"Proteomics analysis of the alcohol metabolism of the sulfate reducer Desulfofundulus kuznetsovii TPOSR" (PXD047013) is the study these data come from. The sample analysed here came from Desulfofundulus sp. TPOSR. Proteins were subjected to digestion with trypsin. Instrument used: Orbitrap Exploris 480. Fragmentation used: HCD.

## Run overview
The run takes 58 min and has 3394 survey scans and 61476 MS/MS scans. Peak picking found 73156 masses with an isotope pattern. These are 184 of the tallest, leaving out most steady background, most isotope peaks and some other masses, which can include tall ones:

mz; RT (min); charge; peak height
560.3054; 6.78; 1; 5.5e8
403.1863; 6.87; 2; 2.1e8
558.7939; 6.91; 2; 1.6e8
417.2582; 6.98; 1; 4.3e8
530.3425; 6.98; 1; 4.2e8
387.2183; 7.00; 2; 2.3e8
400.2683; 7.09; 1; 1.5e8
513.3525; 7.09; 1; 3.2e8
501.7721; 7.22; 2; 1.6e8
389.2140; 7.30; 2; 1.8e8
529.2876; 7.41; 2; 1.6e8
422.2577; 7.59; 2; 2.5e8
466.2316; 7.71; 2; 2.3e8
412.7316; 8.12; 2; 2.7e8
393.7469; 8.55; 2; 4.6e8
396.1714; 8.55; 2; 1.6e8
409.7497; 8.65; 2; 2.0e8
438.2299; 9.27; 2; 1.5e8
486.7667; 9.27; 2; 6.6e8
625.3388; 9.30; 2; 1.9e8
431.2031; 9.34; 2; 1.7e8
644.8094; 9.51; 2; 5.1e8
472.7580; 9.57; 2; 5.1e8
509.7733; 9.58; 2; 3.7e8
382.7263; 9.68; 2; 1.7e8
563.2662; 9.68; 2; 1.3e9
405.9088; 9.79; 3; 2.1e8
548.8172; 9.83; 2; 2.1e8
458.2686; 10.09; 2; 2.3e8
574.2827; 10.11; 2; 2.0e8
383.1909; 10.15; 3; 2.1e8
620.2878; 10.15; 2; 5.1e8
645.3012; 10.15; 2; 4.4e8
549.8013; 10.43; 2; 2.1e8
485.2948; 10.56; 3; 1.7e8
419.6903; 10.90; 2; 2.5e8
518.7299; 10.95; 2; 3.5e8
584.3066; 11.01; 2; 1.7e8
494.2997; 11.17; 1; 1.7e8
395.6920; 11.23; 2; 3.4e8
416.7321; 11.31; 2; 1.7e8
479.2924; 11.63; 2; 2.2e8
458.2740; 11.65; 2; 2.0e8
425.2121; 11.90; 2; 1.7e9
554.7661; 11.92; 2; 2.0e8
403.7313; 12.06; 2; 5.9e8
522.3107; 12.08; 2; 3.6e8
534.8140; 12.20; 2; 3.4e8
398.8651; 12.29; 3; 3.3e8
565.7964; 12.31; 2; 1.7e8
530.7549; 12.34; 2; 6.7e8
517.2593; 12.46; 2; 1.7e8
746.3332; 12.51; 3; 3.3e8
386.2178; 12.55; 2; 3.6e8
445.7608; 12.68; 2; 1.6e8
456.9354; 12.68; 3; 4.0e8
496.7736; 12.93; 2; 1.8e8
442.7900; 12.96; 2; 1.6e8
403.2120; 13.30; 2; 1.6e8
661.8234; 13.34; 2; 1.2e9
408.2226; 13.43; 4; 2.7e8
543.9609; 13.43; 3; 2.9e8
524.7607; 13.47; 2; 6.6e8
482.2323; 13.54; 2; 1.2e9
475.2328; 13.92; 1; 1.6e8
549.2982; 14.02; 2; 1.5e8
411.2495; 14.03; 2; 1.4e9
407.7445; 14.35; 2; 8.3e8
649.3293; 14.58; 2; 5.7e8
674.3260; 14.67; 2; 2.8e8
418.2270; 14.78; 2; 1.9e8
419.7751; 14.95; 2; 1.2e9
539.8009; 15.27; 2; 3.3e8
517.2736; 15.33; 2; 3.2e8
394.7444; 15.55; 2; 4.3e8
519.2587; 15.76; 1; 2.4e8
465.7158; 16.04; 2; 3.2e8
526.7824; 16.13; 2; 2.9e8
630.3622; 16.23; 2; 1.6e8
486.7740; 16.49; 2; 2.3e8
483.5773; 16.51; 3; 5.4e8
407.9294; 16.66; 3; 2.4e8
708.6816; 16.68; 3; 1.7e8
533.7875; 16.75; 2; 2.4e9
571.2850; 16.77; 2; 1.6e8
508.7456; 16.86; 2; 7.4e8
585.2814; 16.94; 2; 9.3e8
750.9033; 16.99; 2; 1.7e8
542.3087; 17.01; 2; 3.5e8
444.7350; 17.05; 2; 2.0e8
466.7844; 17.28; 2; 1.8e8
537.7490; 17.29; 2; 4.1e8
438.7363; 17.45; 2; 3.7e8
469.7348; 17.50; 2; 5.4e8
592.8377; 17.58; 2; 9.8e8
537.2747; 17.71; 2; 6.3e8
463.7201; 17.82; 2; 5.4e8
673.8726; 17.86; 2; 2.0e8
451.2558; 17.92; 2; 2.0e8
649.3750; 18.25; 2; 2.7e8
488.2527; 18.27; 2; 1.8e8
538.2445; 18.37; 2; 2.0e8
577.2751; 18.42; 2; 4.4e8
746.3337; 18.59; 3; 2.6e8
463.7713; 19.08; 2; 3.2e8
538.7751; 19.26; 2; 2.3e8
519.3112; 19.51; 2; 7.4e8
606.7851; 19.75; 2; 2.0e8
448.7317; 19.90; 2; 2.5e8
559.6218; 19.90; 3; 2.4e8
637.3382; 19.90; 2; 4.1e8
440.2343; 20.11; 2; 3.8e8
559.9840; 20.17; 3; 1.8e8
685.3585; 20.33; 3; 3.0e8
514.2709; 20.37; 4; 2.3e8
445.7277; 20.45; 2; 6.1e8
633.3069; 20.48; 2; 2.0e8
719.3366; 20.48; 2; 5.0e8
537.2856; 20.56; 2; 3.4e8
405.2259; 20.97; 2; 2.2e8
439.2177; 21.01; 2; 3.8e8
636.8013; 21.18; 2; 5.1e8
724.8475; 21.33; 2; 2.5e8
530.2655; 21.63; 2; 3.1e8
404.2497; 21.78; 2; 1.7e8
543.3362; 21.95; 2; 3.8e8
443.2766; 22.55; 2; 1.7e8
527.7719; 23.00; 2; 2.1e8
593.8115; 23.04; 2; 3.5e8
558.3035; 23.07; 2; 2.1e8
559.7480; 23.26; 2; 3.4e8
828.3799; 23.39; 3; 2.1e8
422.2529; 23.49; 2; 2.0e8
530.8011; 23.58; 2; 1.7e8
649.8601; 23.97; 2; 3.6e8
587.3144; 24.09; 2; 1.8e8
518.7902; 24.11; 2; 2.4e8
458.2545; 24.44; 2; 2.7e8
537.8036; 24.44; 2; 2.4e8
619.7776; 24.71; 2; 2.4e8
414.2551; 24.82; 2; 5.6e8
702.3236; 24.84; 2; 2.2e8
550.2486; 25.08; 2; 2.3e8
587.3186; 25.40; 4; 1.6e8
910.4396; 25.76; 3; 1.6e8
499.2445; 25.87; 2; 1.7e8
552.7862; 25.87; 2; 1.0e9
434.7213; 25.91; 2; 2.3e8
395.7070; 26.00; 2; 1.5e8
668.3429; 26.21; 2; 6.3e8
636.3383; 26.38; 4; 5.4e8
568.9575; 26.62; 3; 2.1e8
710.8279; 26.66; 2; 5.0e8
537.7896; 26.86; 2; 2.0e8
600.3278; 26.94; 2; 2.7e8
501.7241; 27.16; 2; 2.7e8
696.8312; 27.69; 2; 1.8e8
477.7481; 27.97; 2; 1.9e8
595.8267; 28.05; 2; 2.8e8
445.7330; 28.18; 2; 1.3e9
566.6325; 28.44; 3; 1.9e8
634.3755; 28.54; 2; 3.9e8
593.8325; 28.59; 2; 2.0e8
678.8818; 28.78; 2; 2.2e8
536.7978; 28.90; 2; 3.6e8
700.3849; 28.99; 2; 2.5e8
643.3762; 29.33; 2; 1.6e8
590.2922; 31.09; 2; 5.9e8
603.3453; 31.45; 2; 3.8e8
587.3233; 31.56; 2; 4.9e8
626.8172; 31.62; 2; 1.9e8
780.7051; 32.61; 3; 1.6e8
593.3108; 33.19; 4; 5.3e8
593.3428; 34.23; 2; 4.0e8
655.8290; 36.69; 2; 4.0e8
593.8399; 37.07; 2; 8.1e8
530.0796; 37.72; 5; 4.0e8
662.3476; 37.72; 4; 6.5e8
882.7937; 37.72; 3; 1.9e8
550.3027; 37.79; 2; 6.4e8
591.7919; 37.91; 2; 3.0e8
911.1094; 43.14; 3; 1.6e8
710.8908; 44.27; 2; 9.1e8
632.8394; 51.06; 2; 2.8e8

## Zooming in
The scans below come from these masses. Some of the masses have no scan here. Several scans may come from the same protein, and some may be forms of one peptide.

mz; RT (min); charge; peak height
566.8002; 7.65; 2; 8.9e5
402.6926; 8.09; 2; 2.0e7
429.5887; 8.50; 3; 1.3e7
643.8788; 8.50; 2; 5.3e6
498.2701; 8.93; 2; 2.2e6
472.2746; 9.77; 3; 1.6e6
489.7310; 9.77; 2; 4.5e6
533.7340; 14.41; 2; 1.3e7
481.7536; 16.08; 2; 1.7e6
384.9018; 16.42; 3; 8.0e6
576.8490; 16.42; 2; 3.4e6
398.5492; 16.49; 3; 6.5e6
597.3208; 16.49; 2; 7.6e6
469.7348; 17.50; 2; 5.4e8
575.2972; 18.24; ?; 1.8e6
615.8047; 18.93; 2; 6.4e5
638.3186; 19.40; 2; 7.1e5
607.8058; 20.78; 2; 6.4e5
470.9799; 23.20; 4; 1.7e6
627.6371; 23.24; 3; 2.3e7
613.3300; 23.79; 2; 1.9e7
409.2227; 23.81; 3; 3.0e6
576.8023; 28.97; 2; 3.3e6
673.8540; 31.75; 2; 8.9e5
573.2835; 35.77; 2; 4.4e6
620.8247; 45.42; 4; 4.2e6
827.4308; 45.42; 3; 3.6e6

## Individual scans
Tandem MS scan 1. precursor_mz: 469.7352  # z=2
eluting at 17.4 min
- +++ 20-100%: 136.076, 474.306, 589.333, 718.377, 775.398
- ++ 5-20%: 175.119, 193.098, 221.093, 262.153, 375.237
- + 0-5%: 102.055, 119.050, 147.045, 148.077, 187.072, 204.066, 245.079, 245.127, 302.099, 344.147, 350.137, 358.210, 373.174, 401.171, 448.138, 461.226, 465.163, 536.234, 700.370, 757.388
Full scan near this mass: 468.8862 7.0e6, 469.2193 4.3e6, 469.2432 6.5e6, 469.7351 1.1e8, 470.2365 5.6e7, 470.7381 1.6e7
Best match: YGEDVLSR - 95%
Protein: Uncharacterized 2Fe-2 and 4Fe-4S clusters-containing protein, contains DUF4445 domain (SAMN02745219_02136, A0A1M6HWW1, Desulfofundulus thermosubterraneus)
Peak identities: 102.055 imm E, 136.076 imm Y, 175.119 y1+, 187.072 int(GE), 193.098 a2+, 221.093 b2+, 245.079 int(ED), 245.127 y2-NH3+, 262.153 y2+, 302.099 int(GED), 344.147 int(EDV), 350.137 b3+, 358.210 y3-NH3+, 375.237 y3+, 401.171 int(GEDV), 461.226 prec-NH3++, 465.163 b4+, 474.306 y4+, 589.333 y5+, 700.370 y6-H2O+, 718.377 y6+, 757.388 y7-H2O+, 775.398 y7+

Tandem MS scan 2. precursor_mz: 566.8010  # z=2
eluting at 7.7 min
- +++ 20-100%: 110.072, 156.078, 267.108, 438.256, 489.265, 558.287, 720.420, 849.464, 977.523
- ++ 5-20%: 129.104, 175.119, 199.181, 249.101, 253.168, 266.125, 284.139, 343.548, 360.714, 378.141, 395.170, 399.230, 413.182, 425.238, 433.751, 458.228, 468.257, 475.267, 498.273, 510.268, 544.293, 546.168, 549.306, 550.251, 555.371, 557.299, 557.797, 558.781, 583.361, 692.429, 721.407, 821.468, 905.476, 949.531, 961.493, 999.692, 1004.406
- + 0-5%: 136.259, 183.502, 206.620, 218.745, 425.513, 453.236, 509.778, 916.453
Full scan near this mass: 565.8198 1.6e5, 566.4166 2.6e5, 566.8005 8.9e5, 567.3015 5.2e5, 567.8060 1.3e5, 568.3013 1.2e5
Best match: LREALHEQH - 99%
Protein: Uncharacterized 2Fe-2 and 4Fe-4S clusters-containing protein, contains DUF4445 domain (SAMN02745219_02136, A0A1M6HWW1, Desulfofundulus thermosubterraneus)
Peak identities: 110.072 imm H, 156.078 y1+, 253.168 b2-NH3+, 266.125 y2-H2O+, 267.108 y2-NH3+, 284.139 y2+, 360.714 b6++, 395.170 y3-H2O+, 413.182 y3+, 425.238 b7++, 489.265 b8++, 557.797 prec-H2O++, 558.287 prec-NH3++, 583.361 b5+, 692.429 a6+, 720.420 b6+, 821.468 a7+, 849.464 b7+, 949.531 a8+, 977.523 b8+

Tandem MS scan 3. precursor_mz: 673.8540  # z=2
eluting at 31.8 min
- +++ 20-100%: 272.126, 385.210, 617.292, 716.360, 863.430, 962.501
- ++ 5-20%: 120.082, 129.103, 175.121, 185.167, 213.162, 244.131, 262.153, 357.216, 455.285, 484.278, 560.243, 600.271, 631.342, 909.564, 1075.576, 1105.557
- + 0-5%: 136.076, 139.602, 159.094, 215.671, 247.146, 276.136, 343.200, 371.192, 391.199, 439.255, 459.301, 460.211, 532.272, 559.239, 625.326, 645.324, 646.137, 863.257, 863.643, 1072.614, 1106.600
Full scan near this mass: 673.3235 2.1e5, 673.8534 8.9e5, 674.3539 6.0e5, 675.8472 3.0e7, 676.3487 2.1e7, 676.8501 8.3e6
Best match: GDVLVFVPEESR - 99%
Protein: Uncharacterized 2Fe-2 and 4Fe-4S clusters-containing protein, contains DUF4445 domain (SAMN02745219_02136, A0A1M6HWW1, Desulfofundulus thermosubterraneus)
Peak identities: 120.082 imm F, 175.121 y1+, 185.167 int(VL-CO), 213.162 int(VL), 244.131 a3+, 247.146 int(VF), 262.153 y2+, 272.126 b3+, 357.216 a4+, 385.210 b4+, 391.199 y3+, 459.301 int(VLVF), 484.278 b5+, 600.271 y5-NH3+, 617.292 y5+, 631.342 b6+, 716.360 y6+, 863.430 y7+, 962.501 y8+, 1075.576 y9+

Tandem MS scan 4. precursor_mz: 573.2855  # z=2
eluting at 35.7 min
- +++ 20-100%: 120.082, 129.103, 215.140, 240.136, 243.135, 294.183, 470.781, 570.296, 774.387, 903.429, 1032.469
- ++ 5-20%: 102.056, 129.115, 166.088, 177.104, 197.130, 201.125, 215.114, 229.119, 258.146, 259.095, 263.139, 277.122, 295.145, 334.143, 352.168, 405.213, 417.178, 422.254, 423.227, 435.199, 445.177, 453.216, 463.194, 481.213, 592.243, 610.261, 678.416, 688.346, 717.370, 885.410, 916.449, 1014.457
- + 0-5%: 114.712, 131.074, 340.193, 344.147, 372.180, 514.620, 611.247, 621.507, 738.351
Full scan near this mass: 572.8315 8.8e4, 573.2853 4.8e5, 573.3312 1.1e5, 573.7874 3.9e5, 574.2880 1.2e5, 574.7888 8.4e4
Best match: IEEGFFEKF - 99%
Protein: Uncharacterized 2Fe-2 and 4Fe-4S clusters-containing protein, contains DUF4445 domain (SAMN02745219_02136, A0A1M6HWW1, Desulfofundulus thermosubterraneus)
Peak identities: 102.056 imm E, 120.082 imm F, 166.088 y1+, 215.140 a2+, 240.136 int(EK-H2O), 243.135 b2+, 258.146 int(EK), 259.095 int(EE), 277.122 int(FE), 294.183 y2+, 295.145 int(FF), 334.143 int(EGF), 352.168 int(GFF), 372.180 b3+, 405.213 y3-H2O+, 423.227 y3+, 481.213 int(EGFF), 570.296 y4+, 717.370 y5+, 774.387 y6+, 903.429 y7+, 1014.457 y8-H2O+, 1032.469 y8+

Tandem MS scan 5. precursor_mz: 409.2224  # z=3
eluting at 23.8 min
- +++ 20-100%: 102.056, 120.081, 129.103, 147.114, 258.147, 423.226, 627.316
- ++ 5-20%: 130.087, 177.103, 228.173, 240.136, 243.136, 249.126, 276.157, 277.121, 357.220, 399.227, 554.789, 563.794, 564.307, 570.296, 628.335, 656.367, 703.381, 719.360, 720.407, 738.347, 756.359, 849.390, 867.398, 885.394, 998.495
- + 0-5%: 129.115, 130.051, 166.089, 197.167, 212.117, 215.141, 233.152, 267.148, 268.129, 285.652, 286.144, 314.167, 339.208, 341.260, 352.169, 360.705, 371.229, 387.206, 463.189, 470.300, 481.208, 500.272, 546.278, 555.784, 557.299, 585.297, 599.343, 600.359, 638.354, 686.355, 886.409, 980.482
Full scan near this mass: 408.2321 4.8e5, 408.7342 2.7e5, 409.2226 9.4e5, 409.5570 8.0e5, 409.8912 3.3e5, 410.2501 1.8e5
Best match: VKIEEGFFEK - 99%
Protein: Uncharacterized 2Fe-2 and 4Fe-4S clusters-containing protein, contains DUF4445 domain (SAMN02745219_02136, A0A1M6HWW1, Desulfofundulus thermosubterraneus)
Peak identities: 102.056 imm E, 120.081 imm F, 129.103 y1-H2O+, 130.087 y1-NH3+, 147.114 y1+, 212.117 y3++, 215.141 int(IE-CO), 228.173 b2+, 243.136 int(IE), 249.126 int(FE-CO), 258.147 y2-H2O+, 276.157 y2+, 277.121 int(FE), 285.652 y4++, 341.260 b3+, 352.169 int(GFF), 371.229 int(KIE), 423.226 y3+, 463.189 int(EEGF), 470.300 b4+, 481.208 int(EGFF), 500.272 int(KIEE), 554.789 y9-H2O++, 563.794 y9++, 570.296 y4+, 599.343 b5+, 627.316 y5+, 638.354 b6-H2O+, 656.367 b6+, 738.347 y6-H2O+, 756.359 y6+, 867.398 y7-H2O+, 885.394 y7+, 980.482 y8-H2O+, 998.495 y8+

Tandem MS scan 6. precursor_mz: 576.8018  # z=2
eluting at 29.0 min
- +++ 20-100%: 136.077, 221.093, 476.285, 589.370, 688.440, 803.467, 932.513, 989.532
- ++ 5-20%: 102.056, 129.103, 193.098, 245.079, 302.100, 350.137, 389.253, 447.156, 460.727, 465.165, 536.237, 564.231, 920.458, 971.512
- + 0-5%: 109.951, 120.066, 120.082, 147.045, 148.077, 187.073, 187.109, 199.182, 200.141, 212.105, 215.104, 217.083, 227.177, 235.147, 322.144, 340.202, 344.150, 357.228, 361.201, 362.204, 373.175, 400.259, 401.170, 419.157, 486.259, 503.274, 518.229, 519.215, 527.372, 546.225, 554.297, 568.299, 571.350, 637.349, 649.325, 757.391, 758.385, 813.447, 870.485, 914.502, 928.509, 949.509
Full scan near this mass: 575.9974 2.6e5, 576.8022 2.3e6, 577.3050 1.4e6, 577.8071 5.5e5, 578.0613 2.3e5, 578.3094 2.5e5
Compared with scan 1, the neutral mass is about 214.13 Da heavier. Recurring here: scan 1's b2+, b3+ and b4+. Moved by the same mass: scan 1's y1+ to 389.253 (y3+ here), y2+ to 476.285 (y4+ here), y3+ to 589.370 (y5+ here), y4+ to 688.440 (y6+ here), y5+ to 803.467 (y7+ here).
Best match: YGEDVLSRIT - 99%
Protein: Uncharacterized 2Fe-2 and 4Fe-4S clusters-containing protein, contains DUF4445 domain (SAMN02745219_02136, A0A1M6HWW1, Desulfofundulus thermosubterraneus)
Peak identities: 102.056 y1-H2O+, 120.066 y1+, 136.077 imm Y, 187.073 int(GE), 187.109 int(DV-CO), 193.098 a2+, 215.104 int(DV), 217.083 int(ED-CO), 221.093 b2+, 245.079 int(ED), 302.100 int(GED), 322.144 a3+, 344.150 int(EDV), 350.137 b3+, 357.228 int(LSR), 389.253 y3+, 401.170 int(GEDV), 447.156 b4-H2O+, 460.727 b8++, 465.165 b4+, 476.285 y4+, 486.259 y9-H2O++, 536.237 a5+, 546.225 b5-H2O+, 564.231 b5+, 589.370 y5+, 688.440 y6+, 803.467 y7+, 914.502 y8-H2O+, 920.458 b8+, 932.513 y8+, 989.532 y9+

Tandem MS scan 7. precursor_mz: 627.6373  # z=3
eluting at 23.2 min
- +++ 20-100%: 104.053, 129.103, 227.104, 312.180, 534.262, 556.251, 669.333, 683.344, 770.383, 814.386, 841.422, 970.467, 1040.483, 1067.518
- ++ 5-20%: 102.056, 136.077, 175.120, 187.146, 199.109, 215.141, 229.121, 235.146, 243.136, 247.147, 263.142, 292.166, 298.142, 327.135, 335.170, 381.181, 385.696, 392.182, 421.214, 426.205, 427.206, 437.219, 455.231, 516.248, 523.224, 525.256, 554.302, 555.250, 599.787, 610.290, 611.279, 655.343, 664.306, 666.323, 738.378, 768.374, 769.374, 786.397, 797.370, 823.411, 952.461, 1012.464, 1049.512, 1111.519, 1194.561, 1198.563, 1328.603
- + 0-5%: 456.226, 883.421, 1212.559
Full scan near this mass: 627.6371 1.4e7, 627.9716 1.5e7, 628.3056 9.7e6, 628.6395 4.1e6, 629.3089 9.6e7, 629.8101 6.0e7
Best match: K[Acetyl]YYVEMSPATLEDHR - 85%; else [Acetyl]-KYYVEMSPATLEDHR - 15%
Positional isomers that this scan does not fully resolve.
Protein: Uncharacterized 2Fe-2 and 4Fe-4S clusters-containing protein, contains DUF4445 domain (SAMN02745219_02136, A0A1M6HWW1, Desulfofundulus thermosubterraneus)
Peak identities, assuming the first: 102.056 imm E, 104.053 imm M, 136.077 imm Y, 175.120 y1+, 187.146 int(TL-CO), 215.141 int(TL), 229.121 int(VE), 235.146 int(YV-CO), 243.136 int(LE), 263.142 int(YV), 312.180 y2+, 327.135 int(YY), 335.170 y5++, 385.696 y6++, 392.182 int(YVE), 421.214 y7++, 426.205 int(YYV), 427.206 y3+, 523.224 int(YVEM), 555.250 int(YYVE), 556.251 y4+, 669.333 y5+, 770.383 y6+, 823.411 y7-H2O+, 841.422 y7+, 1040.483 b8+, 1111.519 b9+, 1194.561 b10-H2O+, 1212.559 b10+

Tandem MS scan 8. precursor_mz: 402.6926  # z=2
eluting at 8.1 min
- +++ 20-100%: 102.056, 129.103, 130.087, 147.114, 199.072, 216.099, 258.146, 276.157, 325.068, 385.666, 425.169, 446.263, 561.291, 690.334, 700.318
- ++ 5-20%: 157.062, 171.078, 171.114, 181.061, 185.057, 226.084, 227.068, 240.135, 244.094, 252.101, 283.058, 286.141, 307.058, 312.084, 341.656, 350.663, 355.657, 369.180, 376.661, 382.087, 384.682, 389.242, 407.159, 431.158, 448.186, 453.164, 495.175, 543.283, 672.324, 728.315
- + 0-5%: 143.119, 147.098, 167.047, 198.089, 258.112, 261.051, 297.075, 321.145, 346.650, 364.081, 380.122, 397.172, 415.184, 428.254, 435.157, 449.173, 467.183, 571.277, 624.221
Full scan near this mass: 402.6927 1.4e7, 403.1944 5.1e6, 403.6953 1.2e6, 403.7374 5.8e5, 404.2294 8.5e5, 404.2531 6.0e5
Best match: NEDGLEK - 99%
Protein: Uncharacterized 2Fe-2 and 4Fe-4S clusters-containing protein, contains DUF4445 domain (SAMN02745219_02136, A0A1M6HWW1, Desulfofundulus thermosubterraneus)
Peak identities: 102.056 imm E, 129.103 y1-H2O+, 130.087 y1-NH3+, 143.119 int(GL-CO), 147.114 y1+, 171.114 int(GL), 216.099 a2+, 226.084 b2-H2O+, 227.068 b2-NH3+, 244.094 b2+, 258.146 y2-H2O+, 276.157 y2+, 286.141 int(DGL), 389.242 y3+, 415.184 int(EDGL), 428.254 y4-H2O+, 446.263 y4+, 543.283 y5-H2O+, 561.291 y5+, 672.324 y6-H2O+, 690.334 y6+

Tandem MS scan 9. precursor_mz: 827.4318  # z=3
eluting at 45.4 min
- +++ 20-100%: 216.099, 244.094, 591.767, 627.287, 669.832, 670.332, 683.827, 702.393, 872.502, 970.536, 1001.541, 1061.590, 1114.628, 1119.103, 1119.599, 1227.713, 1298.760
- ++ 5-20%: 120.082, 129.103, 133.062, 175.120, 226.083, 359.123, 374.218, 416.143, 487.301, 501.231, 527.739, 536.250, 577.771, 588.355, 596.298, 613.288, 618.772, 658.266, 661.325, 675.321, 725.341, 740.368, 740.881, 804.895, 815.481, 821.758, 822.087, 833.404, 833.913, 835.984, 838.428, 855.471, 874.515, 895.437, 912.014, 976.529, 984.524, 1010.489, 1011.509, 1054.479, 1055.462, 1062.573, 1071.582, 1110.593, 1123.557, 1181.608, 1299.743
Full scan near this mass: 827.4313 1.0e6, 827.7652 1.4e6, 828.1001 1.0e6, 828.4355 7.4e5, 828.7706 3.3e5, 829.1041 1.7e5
Best match: NEDGLEKMHQAIIEGLNTLAQR - 99%
Protein: Uncharacterized 2Fe-2 and 4Fe-4S clusters-containing protein, contains DUF4445 domain (SAMN02745219_02136, A0A1M6HWW1, Desulfofundulus thermosubterraneus)
Peak identities: 175.120 y1+, 216.099 a2+, 226.083 b2-H2O+, 244.094 b2+, 359.123 b3+, 374.218 y3+, 416.143 b4+, 487.301 y4+, 527.739 b9++, 588.355 y5+, 591.767 b10++, 618.772 b11-NH3++, 627.287 b11++, 658.266 b6+, 675.321 b12-NH3++, 683.827 b12++, 702.393 y6+, 740.368 b13++, 804.895 b14++, 815.481 y7+, 821.758 prec-NH3+++, 822.087 prec-NH3+++ M+1, 833.404 b15++, 833.913 b15++ M+1, 855.471 y8-NH3+, 872.502 y8+, 912.014 y16++, 976.529 y17++, 984.524 y9-NH3+, 1001.541 y9+, 1054.479 b9+, 1061.590 y19++, 1110.593 y20-NH3++, 1114.628 y10+, 1119.103 y20++, 1119.599 y20++ M+1, 1227.713 y11+, 1298.760 y12+

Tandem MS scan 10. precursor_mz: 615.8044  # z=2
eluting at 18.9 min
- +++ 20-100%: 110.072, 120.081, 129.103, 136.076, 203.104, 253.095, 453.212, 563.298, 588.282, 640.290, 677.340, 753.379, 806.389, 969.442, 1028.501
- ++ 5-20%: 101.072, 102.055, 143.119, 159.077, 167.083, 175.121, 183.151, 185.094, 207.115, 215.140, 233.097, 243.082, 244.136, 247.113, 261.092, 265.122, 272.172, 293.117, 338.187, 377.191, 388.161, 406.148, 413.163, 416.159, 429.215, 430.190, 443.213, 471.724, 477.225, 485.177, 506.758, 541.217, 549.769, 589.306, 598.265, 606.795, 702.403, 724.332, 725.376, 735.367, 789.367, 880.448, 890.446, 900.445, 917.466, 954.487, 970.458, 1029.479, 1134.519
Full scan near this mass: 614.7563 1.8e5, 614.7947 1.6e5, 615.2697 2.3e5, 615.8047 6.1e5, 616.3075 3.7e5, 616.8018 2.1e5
Best match: M[Oxidation]QHQVIFQPS - 95%
Protein: Uncharacterized 2Fe-2 and 4Fe-4S clusters-containing protein, contains DUF4445 domain (SAMN02745219_02136, A0A1M6HWW1, Desulfofundulus thermosubterraneus)
Peak identities: 101.072 imm Q, 110.072 imm H, 120.081 imm F, 185.094 y2-H2O+, 203.104 y2+, 377.191 b6++, 413.163 b3+, 477.225 b4-CH4SO+, 541.217 b4+, 606.795 prec-H2O++, 640.290 b5+, 725.376 a6+, 735.367 b6-H2O+, 753.379 b6+, 900.445 b7+, 1028.501 b8+

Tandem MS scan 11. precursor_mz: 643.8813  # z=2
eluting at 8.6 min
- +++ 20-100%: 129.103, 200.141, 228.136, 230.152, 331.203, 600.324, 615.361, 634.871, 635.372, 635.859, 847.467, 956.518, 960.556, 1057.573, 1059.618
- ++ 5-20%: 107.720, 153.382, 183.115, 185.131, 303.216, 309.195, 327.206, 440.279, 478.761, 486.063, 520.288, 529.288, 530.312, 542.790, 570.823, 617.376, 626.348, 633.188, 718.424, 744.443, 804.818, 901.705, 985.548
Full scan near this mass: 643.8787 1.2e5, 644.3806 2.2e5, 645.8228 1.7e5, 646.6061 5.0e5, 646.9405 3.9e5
Best match: QVVLETGKERK - 99%
Protein: Uncharacterized 2Fe-2 and 4Fe-4S clusters-containing protein, contains DUF4445 domain (SAMN02745219_02136, A0A1M6HWW1, Desulfofundulus thermosubterraneus)
Peak identities: 129.103 y1-H2O+, 200.141 a2+, 228.136 b2+, 303.216 y2+, 309.195 y5++, 327.206 b3+, 440.279 b4+, 530.312 y9++, 570.823 b10++, 617.376 y5+, 634.871 prec-H2O++, 635.372 prec-NH3++, 718.424 y6+, 847.467 y7+, 960.556 y8+, 1059.618 y9+

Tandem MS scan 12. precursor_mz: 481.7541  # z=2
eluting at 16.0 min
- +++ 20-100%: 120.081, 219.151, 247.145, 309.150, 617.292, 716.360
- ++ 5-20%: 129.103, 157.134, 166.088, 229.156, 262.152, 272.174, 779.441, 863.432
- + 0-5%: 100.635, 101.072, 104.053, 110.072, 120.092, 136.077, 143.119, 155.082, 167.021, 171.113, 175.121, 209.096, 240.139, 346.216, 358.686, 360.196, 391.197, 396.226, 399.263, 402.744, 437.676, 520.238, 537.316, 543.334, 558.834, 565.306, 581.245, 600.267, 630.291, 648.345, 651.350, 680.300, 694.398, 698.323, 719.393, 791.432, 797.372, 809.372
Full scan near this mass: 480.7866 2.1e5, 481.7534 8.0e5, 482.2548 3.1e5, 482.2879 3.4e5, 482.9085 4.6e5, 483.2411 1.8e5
Relative to scan 3, the neutral mass is about 384.20 Da lighter. The peaks in common include scan 3's y1+, y2+, y3+, y5+, y6+ and y7+. Moved by the same mass: that scan's b6+ to 247.145 (b2+ here).
Best match: VFVPEESR - 99%
Protein: Uncharacterized 2Fe-2 and 4Fe-4S clusters-containing protein, contains DUF4445 domain (SAMN02745219_02136, A0A1M6HWW1, Desulfofundulus thermosubterraneus)
Peak identities: 120.081 imm F, 175.121 y1+, 219.151 a2+, 247.145 b2+, 262.152 y2+, 309.150 y5++, 346.216 b3+, 358.686 y6++, 391.197 y3+, 520.238 y4+, 600.267 y5-NH3+, 617.292 y5+, 716.360 y6+, 863.432 y7+

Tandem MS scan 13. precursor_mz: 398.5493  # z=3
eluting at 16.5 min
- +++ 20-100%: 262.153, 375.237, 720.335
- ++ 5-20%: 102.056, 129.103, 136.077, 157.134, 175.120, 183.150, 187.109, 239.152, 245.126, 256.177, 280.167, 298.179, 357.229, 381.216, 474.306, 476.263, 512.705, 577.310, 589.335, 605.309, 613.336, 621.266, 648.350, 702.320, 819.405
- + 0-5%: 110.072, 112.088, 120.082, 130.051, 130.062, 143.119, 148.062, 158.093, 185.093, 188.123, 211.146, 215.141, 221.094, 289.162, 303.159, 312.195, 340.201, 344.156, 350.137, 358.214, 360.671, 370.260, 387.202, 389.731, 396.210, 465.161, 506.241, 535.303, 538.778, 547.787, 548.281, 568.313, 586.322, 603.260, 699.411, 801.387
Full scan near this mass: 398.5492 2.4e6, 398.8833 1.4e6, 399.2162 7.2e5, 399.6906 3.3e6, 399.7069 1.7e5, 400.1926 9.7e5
Relative to scan 1, this peptide measures about 255.17 Da heavier. Recurring here: that scan's y1+, y2+, y3+, y4+ and y5+. Moved by the same mass: that scan's b2+ to 476.263 (b4+ here), b3+ to 605.309 (b5+ here), b4+ to 720.335 (b6+ here).
Best match: VRYGEDVLSR - 99%
Protein: Uncharacterized 2Fe-2 and 4Fe-4S clusters-containing protein, contains DUF4445 domain (SAMN02745219_02136, A0A1M6HWW1, Desulfofundulus thermosubterraneus)
Peak identities: 102.056 imm E, 112.088 imm R-NH3, 136.077 imm Y, 158.093 y1-NH3+, 175.120 y1+, 188.123 y3++, 221.094 int(YG), 239.152 b2-NH3+, 245.126 y2-NH3+, 256.177 b2+, 262.153 y2+, 303.159 b5++, 350.137 int(YGE), 357.229 y3-H2O+, 358.214 y3-NH3+, 360.671 b6++, 375.237 y3+, 465.161 int(YGED), 474.306 y4+, 476.263 b4+, 506.241 int(RYGE), 538.778 y9-H2O++, 547.787 y9++, 577.310 a5+, 589.335 y5+, 605.309 b5+, 702.320 b6-H2O+, 720.335 b6+, 801.387 b7-H2O+, 819.405 b7+

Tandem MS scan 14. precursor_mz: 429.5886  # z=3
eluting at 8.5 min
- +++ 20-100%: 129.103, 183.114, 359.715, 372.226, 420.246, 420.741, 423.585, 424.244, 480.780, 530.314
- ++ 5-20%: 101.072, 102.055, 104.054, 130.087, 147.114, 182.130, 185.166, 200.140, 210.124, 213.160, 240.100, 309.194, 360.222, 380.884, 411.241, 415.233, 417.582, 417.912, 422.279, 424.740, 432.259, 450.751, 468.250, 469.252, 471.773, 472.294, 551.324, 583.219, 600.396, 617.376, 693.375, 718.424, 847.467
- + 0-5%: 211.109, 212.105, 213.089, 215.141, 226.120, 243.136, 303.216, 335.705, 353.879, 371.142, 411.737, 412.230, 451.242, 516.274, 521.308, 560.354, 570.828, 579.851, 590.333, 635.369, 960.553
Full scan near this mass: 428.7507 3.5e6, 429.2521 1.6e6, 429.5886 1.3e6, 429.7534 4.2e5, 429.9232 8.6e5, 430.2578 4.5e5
Same neutral mass as scan 11, in a different charge state and at about the same time. Shared peaks include scan 11's b10++, y2+, y5+, y5++, y6+, y7+, y8+ and y9++.
Best match: QVVLETGKERK - 99%
Protein: Uncharacterized 2Fe-2 and 4Fe-4S clusters-containing protein, contains DUF4445 domain (SAMN02745219_02136, A0A1M6HWW1, Desulfofundulus thermosubterraneus)
Peak identities: 101.072 a1+, 102.055 imm E, 129.103 y1-H2O+, 130.087 y1-NH3+, 147.114 y1+, 185.166 int(VL-CO), 200.140 a2+, 210.124 b2-H2O+, 211.109 b2-NH3+, 213.160 int(VL), 215.141 int(LE-CO), 243.136 int(LE), 303.216 y2+, 309.194 y5++, 353.879 y9+++, 359.715 y6++, 415.233 y3-NH3+, 422.279 b4-H2O+, 423.585 prec-H2O+++, 432.259 y3+, 471.773 y8-H2O++, 480.780 y8++, 521.308 y9-H2O++, 530.314 y9++, 551.324 b5-H2O+, 560.354 y4+, 570.828 b10++, 579.851 y10++, 617.376 y5+, 718.424 y6+, 847.467 y7+, 960.553 y8+

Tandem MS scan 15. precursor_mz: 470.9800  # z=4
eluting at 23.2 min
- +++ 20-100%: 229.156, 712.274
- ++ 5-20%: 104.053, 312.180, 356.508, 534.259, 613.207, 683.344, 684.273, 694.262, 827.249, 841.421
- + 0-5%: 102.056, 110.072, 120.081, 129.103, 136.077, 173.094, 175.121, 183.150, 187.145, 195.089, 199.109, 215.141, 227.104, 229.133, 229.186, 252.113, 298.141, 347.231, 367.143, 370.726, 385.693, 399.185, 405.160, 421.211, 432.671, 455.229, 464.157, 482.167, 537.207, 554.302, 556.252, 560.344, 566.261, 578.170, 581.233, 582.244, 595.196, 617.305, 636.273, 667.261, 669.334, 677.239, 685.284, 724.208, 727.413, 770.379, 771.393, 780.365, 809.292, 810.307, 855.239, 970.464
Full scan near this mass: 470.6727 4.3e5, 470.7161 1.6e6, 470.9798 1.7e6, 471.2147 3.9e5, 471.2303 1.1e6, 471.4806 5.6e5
The same neutral mass as scan 7, in a different charge state and at about the same time. Shared peaks include scan 7's y1+, y2+, y4+, y5+, y6+, y6++, y7+ and y7++.
Best match: K[Acetyl]YYVEMSPATLEDHR - 80%; else none of these - 20%
Protein: Uncharacterized 2Fe-2 and 4Fe-4S clusters-containing protein, contains DUF4445 domain (SAMN02745219_02136, A0A1M6HWW1, Desulfofundulus thermosubterraneus), if the peptide is right
Peak identities: 102.056 imm E, 104.053 imm M, 110.072 imm H, 136.077 imm Y, 175.121 y1+, 312.180 y2+, 385.693 y6++, 421.211 y7++, 556.252 y4+, 669.334 y5+, 770.379 y6+, 841.421 y7+

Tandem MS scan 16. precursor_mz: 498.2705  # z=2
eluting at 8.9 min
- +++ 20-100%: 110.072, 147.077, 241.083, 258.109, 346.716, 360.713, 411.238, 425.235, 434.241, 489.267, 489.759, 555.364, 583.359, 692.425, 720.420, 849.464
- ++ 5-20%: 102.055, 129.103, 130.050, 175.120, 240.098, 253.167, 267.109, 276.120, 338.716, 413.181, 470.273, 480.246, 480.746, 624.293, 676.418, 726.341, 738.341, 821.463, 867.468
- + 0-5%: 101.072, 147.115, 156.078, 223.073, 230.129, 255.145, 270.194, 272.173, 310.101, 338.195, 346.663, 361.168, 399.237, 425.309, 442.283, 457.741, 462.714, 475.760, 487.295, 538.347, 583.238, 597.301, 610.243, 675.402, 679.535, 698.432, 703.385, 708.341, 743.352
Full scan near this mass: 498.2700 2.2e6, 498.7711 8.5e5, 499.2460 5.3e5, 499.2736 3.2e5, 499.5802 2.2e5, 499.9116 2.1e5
Relative to scan 2, this peptide measures about 137.06 Da lighter. Recurring here: scan 2's b5+, b6+, b6++, b7+ and b7++. Moved by the same mass: scan 2's y2+ to 147.077 (y1+ here), y3+ to 276.120 (y2+ here).
Best match: LREALHEQ - 99%
Protein: Uncharacterized 2Fe-2 and 4Fe-4S clusters-containing protein, contains DUF4445 domain (SAMN02745219_02136, A0A1M6HWW1, Desulfofundulus thermosubterraneus)
Peak identities: 101.072 imm Q, 102.055 imm E, 110.072 imm H, 130.050 y1-NH3+, 147.077 y1+, 253.167 b2-NH3+, 258.109 y2-H2O+, 267.109 int(HE), 270.194 b2+, 276.120 y2+, 360.713 b6++, 399.237 b3+, 413.181 y3+, 425.235 b7++, 442.283 a4+, 470.273 b4+, 489.267 prec-H2O++, 489.759 prec-NH3++, 555.364 a5+, 583.359 b5+, 597.301 y5+, 692.425 a6+, 703.385 b6-NH3+, 708.341 y6-H2O+, 720.420 b6+, 726.341 y6+, 821.463 a7+, 849.464 b7+

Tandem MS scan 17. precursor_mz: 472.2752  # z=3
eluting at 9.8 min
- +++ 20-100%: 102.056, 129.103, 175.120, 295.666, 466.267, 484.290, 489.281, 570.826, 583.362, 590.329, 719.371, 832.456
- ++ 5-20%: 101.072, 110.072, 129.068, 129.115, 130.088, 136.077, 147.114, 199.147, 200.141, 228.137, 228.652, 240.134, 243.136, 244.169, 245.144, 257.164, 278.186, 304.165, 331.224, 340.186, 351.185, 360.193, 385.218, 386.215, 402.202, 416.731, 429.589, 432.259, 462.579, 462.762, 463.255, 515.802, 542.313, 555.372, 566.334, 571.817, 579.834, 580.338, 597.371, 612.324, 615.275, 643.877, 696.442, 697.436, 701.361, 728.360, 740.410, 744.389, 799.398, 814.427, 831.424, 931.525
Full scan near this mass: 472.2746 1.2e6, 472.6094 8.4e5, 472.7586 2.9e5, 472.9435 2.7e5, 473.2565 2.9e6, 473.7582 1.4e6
Best match: GAKQVVLETGKER - 99%
Protein: Uncharacterized 2Fe-2 and 4Fe-4S clusters-containing protein, contains DUF4445 domain (SAMN02745219_02136, A0A1M6HWW1, Desulfofundulus thermosubterraneus)
Peak identities: 101.072 a2+, 102.056 imm E, 129.068 b2+, 129.115 imm R, 175.120 y1+, 199.147 int(VV), 200.141 int(AK), 228.137 int(QV), 240.134 b3-NH3+, 243.136 int(LE), 245.144 y4++, 257.164 b3+, 295.666 y5++, 304.165 y2+, 351.185 y6-H2O++, 360.193 y6++, 385.218 b4+, 416.731 y7++, 429.589 y11+++, 432.259 y3+, 466.267 y8++, 484.290 b5+, 489.281 y4+, 515.802 y9++, 566.334 b6-NH3+, 570.826 y10-H2O++, 579.834 y10++, 580.338 y10++ M+1, 583.362 b6+, 590.329 y5+, 643.877 y11++, 696.442 b7+, 701.361 y6-H2O+, 719.371 y6+, 832.456 y7+, 931.525 y8+

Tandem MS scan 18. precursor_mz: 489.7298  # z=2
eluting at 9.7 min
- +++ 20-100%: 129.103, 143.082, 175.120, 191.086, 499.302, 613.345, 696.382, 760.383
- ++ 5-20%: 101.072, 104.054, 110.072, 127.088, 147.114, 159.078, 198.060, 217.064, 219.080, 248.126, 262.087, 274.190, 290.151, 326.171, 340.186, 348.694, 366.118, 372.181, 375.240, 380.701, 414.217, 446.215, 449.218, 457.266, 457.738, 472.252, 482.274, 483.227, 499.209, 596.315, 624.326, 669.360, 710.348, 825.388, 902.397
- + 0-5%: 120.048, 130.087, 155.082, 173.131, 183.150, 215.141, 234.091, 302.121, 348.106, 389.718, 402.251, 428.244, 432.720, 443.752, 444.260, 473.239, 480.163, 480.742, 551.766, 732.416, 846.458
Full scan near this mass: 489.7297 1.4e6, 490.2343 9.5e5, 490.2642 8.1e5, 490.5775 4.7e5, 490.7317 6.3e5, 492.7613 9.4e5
Best match: SMM[Oxidation]NPQVR - 99%
Protein: Uncharacterized 2Fe-2 and 4Fe-4S clusters-containing protein, contains DUF4445 domain (SAMN02745219_02136, A0A1M6HWW1, Desulfofundulus thermosubterraneus)
Peak identities: 101.072 imm Q, 104.054 imm M, 175.120 y1+, 191.086 a2+, 219.080 b2+, 234.091 int(M[Oxidation]N-CO), 262.087 int(M[Oxidation]N), 274.190 y2+, 302.121 b3-CH4SO+, 348.106 b3-H2O+, 366.118 b3+, 372.181 y6-NH3++, 402.251 y3+, 414.217 y7-CH4SO++, 446.215 y7++, 480.163 b4+, 482.274 y4-NH3+, 499.302 y4+, 596.315 y5-NH3+, 613.345 y5+, 696.382 y6-CH4SO+, 760.383 y6+

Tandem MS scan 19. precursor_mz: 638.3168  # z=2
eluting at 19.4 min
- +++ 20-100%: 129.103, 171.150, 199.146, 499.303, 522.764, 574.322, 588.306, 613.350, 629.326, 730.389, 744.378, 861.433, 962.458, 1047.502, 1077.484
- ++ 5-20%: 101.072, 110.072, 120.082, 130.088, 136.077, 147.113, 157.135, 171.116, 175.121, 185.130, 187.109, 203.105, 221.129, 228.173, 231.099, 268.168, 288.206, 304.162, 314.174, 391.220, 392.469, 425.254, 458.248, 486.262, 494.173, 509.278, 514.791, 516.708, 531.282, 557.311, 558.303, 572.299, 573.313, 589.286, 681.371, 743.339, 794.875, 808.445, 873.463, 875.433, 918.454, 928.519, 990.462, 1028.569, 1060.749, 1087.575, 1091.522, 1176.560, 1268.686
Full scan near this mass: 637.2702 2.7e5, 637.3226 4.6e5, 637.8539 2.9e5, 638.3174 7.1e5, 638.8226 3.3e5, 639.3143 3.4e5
Against scan 18, this peptide measures about 297.17 Da heavier. Shared peaks include that scan's y1+, y4+ and y5+.
Best match: VVDSMMNPQVR - 99%
Protein: Uncharacterized 2Fe-2 and 4Fe-4S clusters-containing protein, contains DUF4445 domain (SAMN02745219_02136, A0A1M6HWW1, Desulfofundulus thermosubterraneus)
Peak identities: 101.072 imm Q, 171.150 a2+, 175.121 y1+, 199.146 b2+, 314.174 b3+, 499.303 y4+, 613.350 y5+, 744.378 y6+, 875.433 y7+, 962.458 y8+, 1077.484 y9+, 1176.560 y10+

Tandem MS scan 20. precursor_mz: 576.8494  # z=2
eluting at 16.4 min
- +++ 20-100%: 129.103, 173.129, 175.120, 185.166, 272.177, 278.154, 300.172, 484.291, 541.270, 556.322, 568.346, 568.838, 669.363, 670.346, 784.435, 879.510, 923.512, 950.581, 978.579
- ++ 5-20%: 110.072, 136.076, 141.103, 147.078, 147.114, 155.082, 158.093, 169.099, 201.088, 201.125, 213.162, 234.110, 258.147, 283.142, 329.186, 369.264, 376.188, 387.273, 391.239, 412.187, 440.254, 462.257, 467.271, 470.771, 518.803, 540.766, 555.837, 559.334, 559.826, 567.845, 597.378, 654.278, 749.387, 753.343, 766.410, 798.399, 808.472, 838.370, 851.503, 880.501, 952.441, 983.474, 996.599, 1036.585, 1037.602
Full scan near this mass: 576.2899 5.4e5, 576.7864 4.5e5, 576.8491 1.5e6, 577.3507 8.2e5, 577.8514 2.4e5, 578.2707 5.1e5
Best match: VLRDLPNAVR - 99%
Protein: Uncharacterized 2Fe-2 and 4Fe-4S clusters-containing protein, contains DUF4445 domain (SAMN02745219_02136, A0A1M6HWW1, Desulfofundulus thermosubterraneus)
Peak identities: 158.093 y1-NH3+, 175.120 y1+, 185.166 a2+, 213.162 b2+, 283.142 int(PNA), 369.264 b3+, 440.254 b8++, 462.257 y8-NH3++, 470.771 y8++, 484.291 b4+, 518.803 y9-NH3++, 556.322 y5+, 567.845 prec-H2O++, 597.378 b5+, 784.435 y7+, 808.472 b7+, 879.510 b8+, 923.512 y8-NH3+, 950.581 a9+, 978.579 b9+

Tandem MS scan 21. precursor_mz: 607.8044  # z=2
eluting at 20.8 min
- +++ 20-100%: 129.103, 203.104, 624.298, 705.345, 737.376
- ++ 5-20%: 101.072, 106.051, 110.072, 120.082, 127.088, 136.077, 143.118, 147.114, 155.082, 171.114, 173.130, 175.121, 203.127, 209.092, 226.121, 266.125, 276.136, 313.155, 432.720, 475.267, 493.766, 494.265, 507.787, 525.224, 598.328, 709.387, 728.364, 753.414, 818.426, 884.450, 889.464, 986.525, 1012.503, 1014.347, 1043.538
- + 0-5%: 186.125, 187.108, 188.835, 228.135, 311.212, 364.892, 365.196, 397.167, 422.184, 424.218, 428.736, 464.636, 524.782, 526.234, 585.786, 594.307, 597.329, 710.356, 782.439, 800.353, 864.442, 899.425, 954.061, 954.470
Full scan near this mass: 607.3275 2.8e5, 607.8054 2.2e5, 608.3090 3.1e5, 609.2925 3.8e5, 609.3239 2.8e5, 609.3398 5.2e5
Relative to scan 10, this peptide measures about 16.00 Da lighter. Shared peaks include that scan's y2+. Shifted by that mass: scan 10's b3+ to 397.167, b4+ to 525.224, b5+ to 624.298, b6+ to 737.376, b7+ to 884.450.
Best match: MQHQVIFQPS - 99%
Protein: Uncharacterized 2Fe-2 and 4Fe-4S clusters-containing protein, contains DUF4445 domain (SAMN02745219_02136, A0A1M6HWW1, Desulfofundulus thermosubterraneus)
Peak identities: 101.072 imm Q, 106.051 y1+, 110.072 imm H, 120.082 imm F, 203.104 y2+, 226.121 int(QP), 228.135 int(QV), 266.125 int(QH), 276.136 int(FQ), 313.155 y3-H2O+, 365.196 int(HQV), 397.167 b3+, 525.224 b4+, 624.298 b5+, 709.387 a6+, 737.376 b6+, 818.426 y7+, 884.450 b7+, 1012.503 b8+

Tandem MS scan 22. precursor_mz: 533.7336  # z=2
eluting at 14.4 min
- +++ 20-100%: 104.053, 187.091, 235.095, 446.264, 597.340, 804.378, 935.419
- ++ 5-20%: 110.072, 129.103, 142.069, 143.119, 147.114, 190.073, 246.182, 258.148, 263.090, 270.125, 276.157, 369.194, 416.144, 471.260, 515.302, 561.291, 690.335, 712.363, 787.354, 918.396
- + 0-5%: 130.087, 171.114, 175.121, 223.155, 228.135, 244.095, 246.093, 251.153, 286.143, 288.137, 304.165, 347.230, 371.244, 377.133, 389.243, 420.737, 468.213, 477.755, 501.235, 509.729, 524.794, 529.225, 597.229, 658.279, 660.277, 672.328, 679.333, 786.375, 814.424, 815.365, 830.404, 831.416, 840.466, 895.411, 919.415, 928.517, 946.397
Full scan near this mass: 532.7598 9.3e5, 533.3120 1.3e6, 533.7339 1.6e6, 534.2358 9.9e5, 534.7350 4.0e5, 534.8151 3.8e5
Compared with scan 8, this peptide measures about 262.08 Da heavier. Recurring here: scan 8's y1+, y2+, y3+, y4+, y5+ and y6+.
Best match: MMNEDGLEK - 99%
Protein: Uncharacterized 2Fe-2 and 4Fe-4S clusters-containing protein, contains DUF4445 domain (SAMN02745219_02136, A0A1M6HWW1, Desulfofundulus thermosubterraneus)
Peak identities: 104.053 imm M, 129.103 y1-H2O+, 130.087 y1-NH3+, 143.119 int(GL-CO), 147.114 y1+, 171.114 int(GL), 235.095 a2+, 244.095 int(NE), 246.093 int(MN), 258.148 y2-H2O+, 263.090 b2+, 276.157 y2+, 286.143 int(DGL), 377.133 b3+, 389.243 y3+, 416.144 int(NEDG), 446.264 y4+, 468.213 y8++, 561.291 y5+, 672.328 y6-H2O+, 690.335 y6+, 786.375 y7-H2O+, 787.354 y7-NH3+, 804.378 y7+, 918.396 y8-NH3+, 935.419 y8+

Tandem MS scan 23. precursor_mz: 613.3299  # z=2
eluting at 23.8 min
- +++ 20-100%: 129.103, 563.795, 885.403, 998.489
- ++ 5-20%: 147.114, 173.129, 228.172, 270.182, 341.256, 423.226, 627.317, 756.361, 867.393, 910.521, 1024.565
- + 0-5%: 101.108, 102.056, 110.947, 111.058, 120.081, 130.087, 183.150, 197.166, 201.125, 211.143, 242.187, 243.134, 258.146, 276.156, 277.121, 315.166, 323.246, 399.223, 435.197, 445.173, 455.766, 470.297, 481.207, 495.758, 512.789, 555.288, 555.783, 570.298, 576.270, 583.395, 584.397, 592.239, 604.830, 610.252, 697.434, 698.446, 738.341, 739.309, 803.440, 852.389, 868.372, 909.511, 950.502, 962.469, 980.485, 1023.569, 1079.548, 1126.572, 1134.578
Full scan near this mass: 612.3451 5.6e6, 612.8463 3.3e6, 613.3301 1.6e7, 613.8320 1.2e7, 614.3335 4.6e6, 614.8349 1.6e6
The same neutral mass as scan 5, at another charge and at about the same time. Recurring here: that scan's y2+, y3+, y4+, y5+, y6+, y7+, y8+ and y9++.
Best match: VKIEEGFFEK - 99%
Protein: Uncharacterized 2Fe-2 and 4Fe-4S clusters-containing protein, contains DUF4445 domain (SAMN02745219_02136, A0A1M6HWW1, Desulfofundulus thermosubterraneus)
Peak identities: 101.108 imm K, 102.056 imm E, 120.081 imm F, 129.103 y1-H2O+, 130.087 y1-NH3+, 147.114 y1+, 211.143 b2-NH3+, 228.172 b2+, 242.187 int(KI), 243.134 int(IE), 258.146 y2-H2O+, 276.156 y2+, 277.121 int(FE), 323.246 b3-H2O+, 341.256 b3+, 423.226 y3+, 470.297 b4+, 481.207 int(EGFF), 555.288 y9-NH3++, 563.795 y9++, 570.298 y4+, 627.317 y5+, 756.361 y6+, 803.440 b7+, 867.393 y7-H2O+, 868.372 y7-NH3+, 885.403 y7+, 950.502 b8+, 980.485 y8-H2O+, 998.489 y8+, 1079.548 b9+

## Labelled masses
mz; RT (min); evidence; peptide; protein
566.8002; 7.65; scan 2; LREALHEQH; Uncharacterized 2Fe-2 and 4Fe-4S clusters-containing protein, contains DUF4445 domain (A0A1M6HWW1)
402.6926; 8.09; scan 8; NEDGLEK; Uncharacterized 2Fe-2 and 4Fe-4S clusters-containing protein, contains DUF4445 domain (A0A1M6HWW1)
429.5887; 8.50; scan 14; QVVLETGKERK; Uncharacterized 2Fe-2 and 4Fe-4S clusters-containing protein, contains DUF4445 domain (A0A1M6HWW1)
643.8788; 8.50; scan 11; QVVLETGKERK; Uncharacterized 2Fe-2 and 4Fe-4S clusters-containing protein, contains DUF4445 domain (A0A1M6HWW1)
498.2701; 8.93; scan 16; LREALHEQ; Uncharacterized 2Fe-2 and 4Fe-4S clusters-containing protein, contains DUF4445 domain (A0A1M6HWW1)
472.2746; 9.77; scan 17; GAKQVVLETGKER; Uncharacterized 2Fe-2 and 4Fe-4S clusters-containing protein, contains DUF4445 domain (A0A1M6HWW1)
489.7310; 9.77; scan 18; SMM[Oxidation]NPQVR; Uncharacterized 2Fe-2 and 4Fe-4S clusters-containing protein, contains DUF4445 domain (A0A1M6HWW1)
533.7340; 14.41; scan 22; MMNEDGLEK; Uncharacterized 2Fe-2 and 4Fe-4S clusters-containing protein, contains DUF4445 domain (A0A1M6HWW1)
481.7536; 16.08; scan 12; VFVPEESR; Uncharacterized 2Fe-2 and 4Fe-4S clusters-containing protein, contains DUF4445 domain (A0A1M6HWW1)
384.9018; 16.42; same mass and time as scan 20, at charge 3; VLRDLPNAVR; Uncharacterized 2Fe-2 and 4Fe-4S clusters-containing protein, contains DUF4445 domain (A0A1M6HWW1)
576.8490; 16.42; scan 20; VLRDLPNAVR; Uncharacterized 2Fe-2 and 4Fe-4S clusters-containing protein, contains DUF4445 domain (A0A1M6HWW1)
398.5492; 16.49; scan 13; VRYGEDVLSR; Uncharacterized 2Fe-2 and 4Fe-4S clusters-containing protein, contains DUF4445 domain (A0A1M6HWW1)
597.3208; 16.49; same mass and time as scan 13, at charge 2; VRYGEDVLSR; Uncharacterized 2Fe-2 and 4Fe-4S clusters-containing protein, contains DUF4445 domain (A0A1M6HWW1)
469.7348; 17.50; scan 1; YGEDVLSR; Uncharacterized 2Fe-2 and 4Fe-4S clusters-containing protein, contains DUF4445 domain (A0A1M6HWW1)
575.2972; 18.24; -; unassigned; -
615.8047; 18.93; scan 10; M[Oxidation]QHQVIFQPS; Uncharacterized 2Fe-2 and 4Fe-4S clusters-containing protein, contains DUF4445 domain (A0A1M6HWW1)
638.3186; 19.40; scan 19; VVDSMMNPQVR; Uncharacterized 2Fe-2 and 4Fe-4S clusters-containing protein, contains DUF4445 domain (A0A1M6HWW1)
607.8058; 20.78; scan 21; MQHQVIFQPS; Uncharacterized 2Fe-2 and 4Fe-4S clusters-containing protein, contains DUF4445 domain (A0A1M6HWW1)
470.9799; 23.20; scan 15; K[Acetyl]YYVEMSPATLEDHR (uncertain); Uncharacterized 2Fe-2 and 4Fe-4S clusters-containing protein, contains DUF4445 domain (A0A1M6HWW1), if the peptide is right
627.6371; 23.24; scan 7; K[Acetyl]YYVEMSPATLEDHR (site uncertain); Uncharacterized 2Fe-2 and 4Fe-4S clusters-containing protein, contains DUF4445 domain (A0A1M6HWW1)
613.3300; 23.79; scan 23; VKIEEGFFEK; Uncharacterized 2Fe-2 and 4Fe-4S clusters-containing protein, contains DUF4445 domain (A0A1M6HWW1)
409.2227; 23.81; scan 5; VKIEEGFFEK; Uncharacterized 2Fe-2 and 4Fe-4S clusters-containing protein, contains DUF4445 domain (A0A1M6HWW1)
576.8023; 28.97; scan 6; YGEDVLSRIT; Uncharacterized 2Fe-2 and 4Fe-4S clusters-containing protein, contains DUF4445 domain (A0A1M6HWW1)
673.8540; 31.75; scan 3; GDVLVFVPEESR; Uncharacterized 2Fe-2 and 4Fe-4S clusters-containing protein, contains DUF4445 domain (A0A1M6HWW1)
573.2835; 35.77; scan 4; IEEGFFEKF; Uncharacterized 2Fe-2 and 4Fe-4S clusters-containing protein, contains DUF4445 domain (A0A1M6HWW1)
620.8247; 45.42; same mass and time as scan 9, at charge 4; NEDGLEKMHQAIIEGLNTLAQR; Uncharacterized 2Fe-2 and 4Fe-4S clusters-containing protein, contains DUF4445 domain (A0A1M6HWW1)
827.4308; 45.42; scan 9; NEDGLEKMHQAIIEGLNTLAQR; Uncharacterized 2Fe-2 and 4Fe-4S clusters-containing protein, contains DUF4445 domain (A0A1M6HWW1)

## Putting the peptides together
- Scans 1, 2, 3, 4, 5, 6, 7, 8, 9, 10, 11, 12, 13, 14, 16, 17, 18, 19, 20, 21, 22 and 23: 19 peptides of Uncharacterized 2Fe-2 and 4Fe-4S clusters-containing protein, contains DUF4445 domain (SAMN02745219_02136, A0A1M6HWW1, Desulfofundulus thermosubterraneus). These scans cover residues 1-10, 48-58, 97-122, 131-145, 151-159, 171-180, 233-253 and 256-279 of its 649 residues. Scan 15 may belong here too.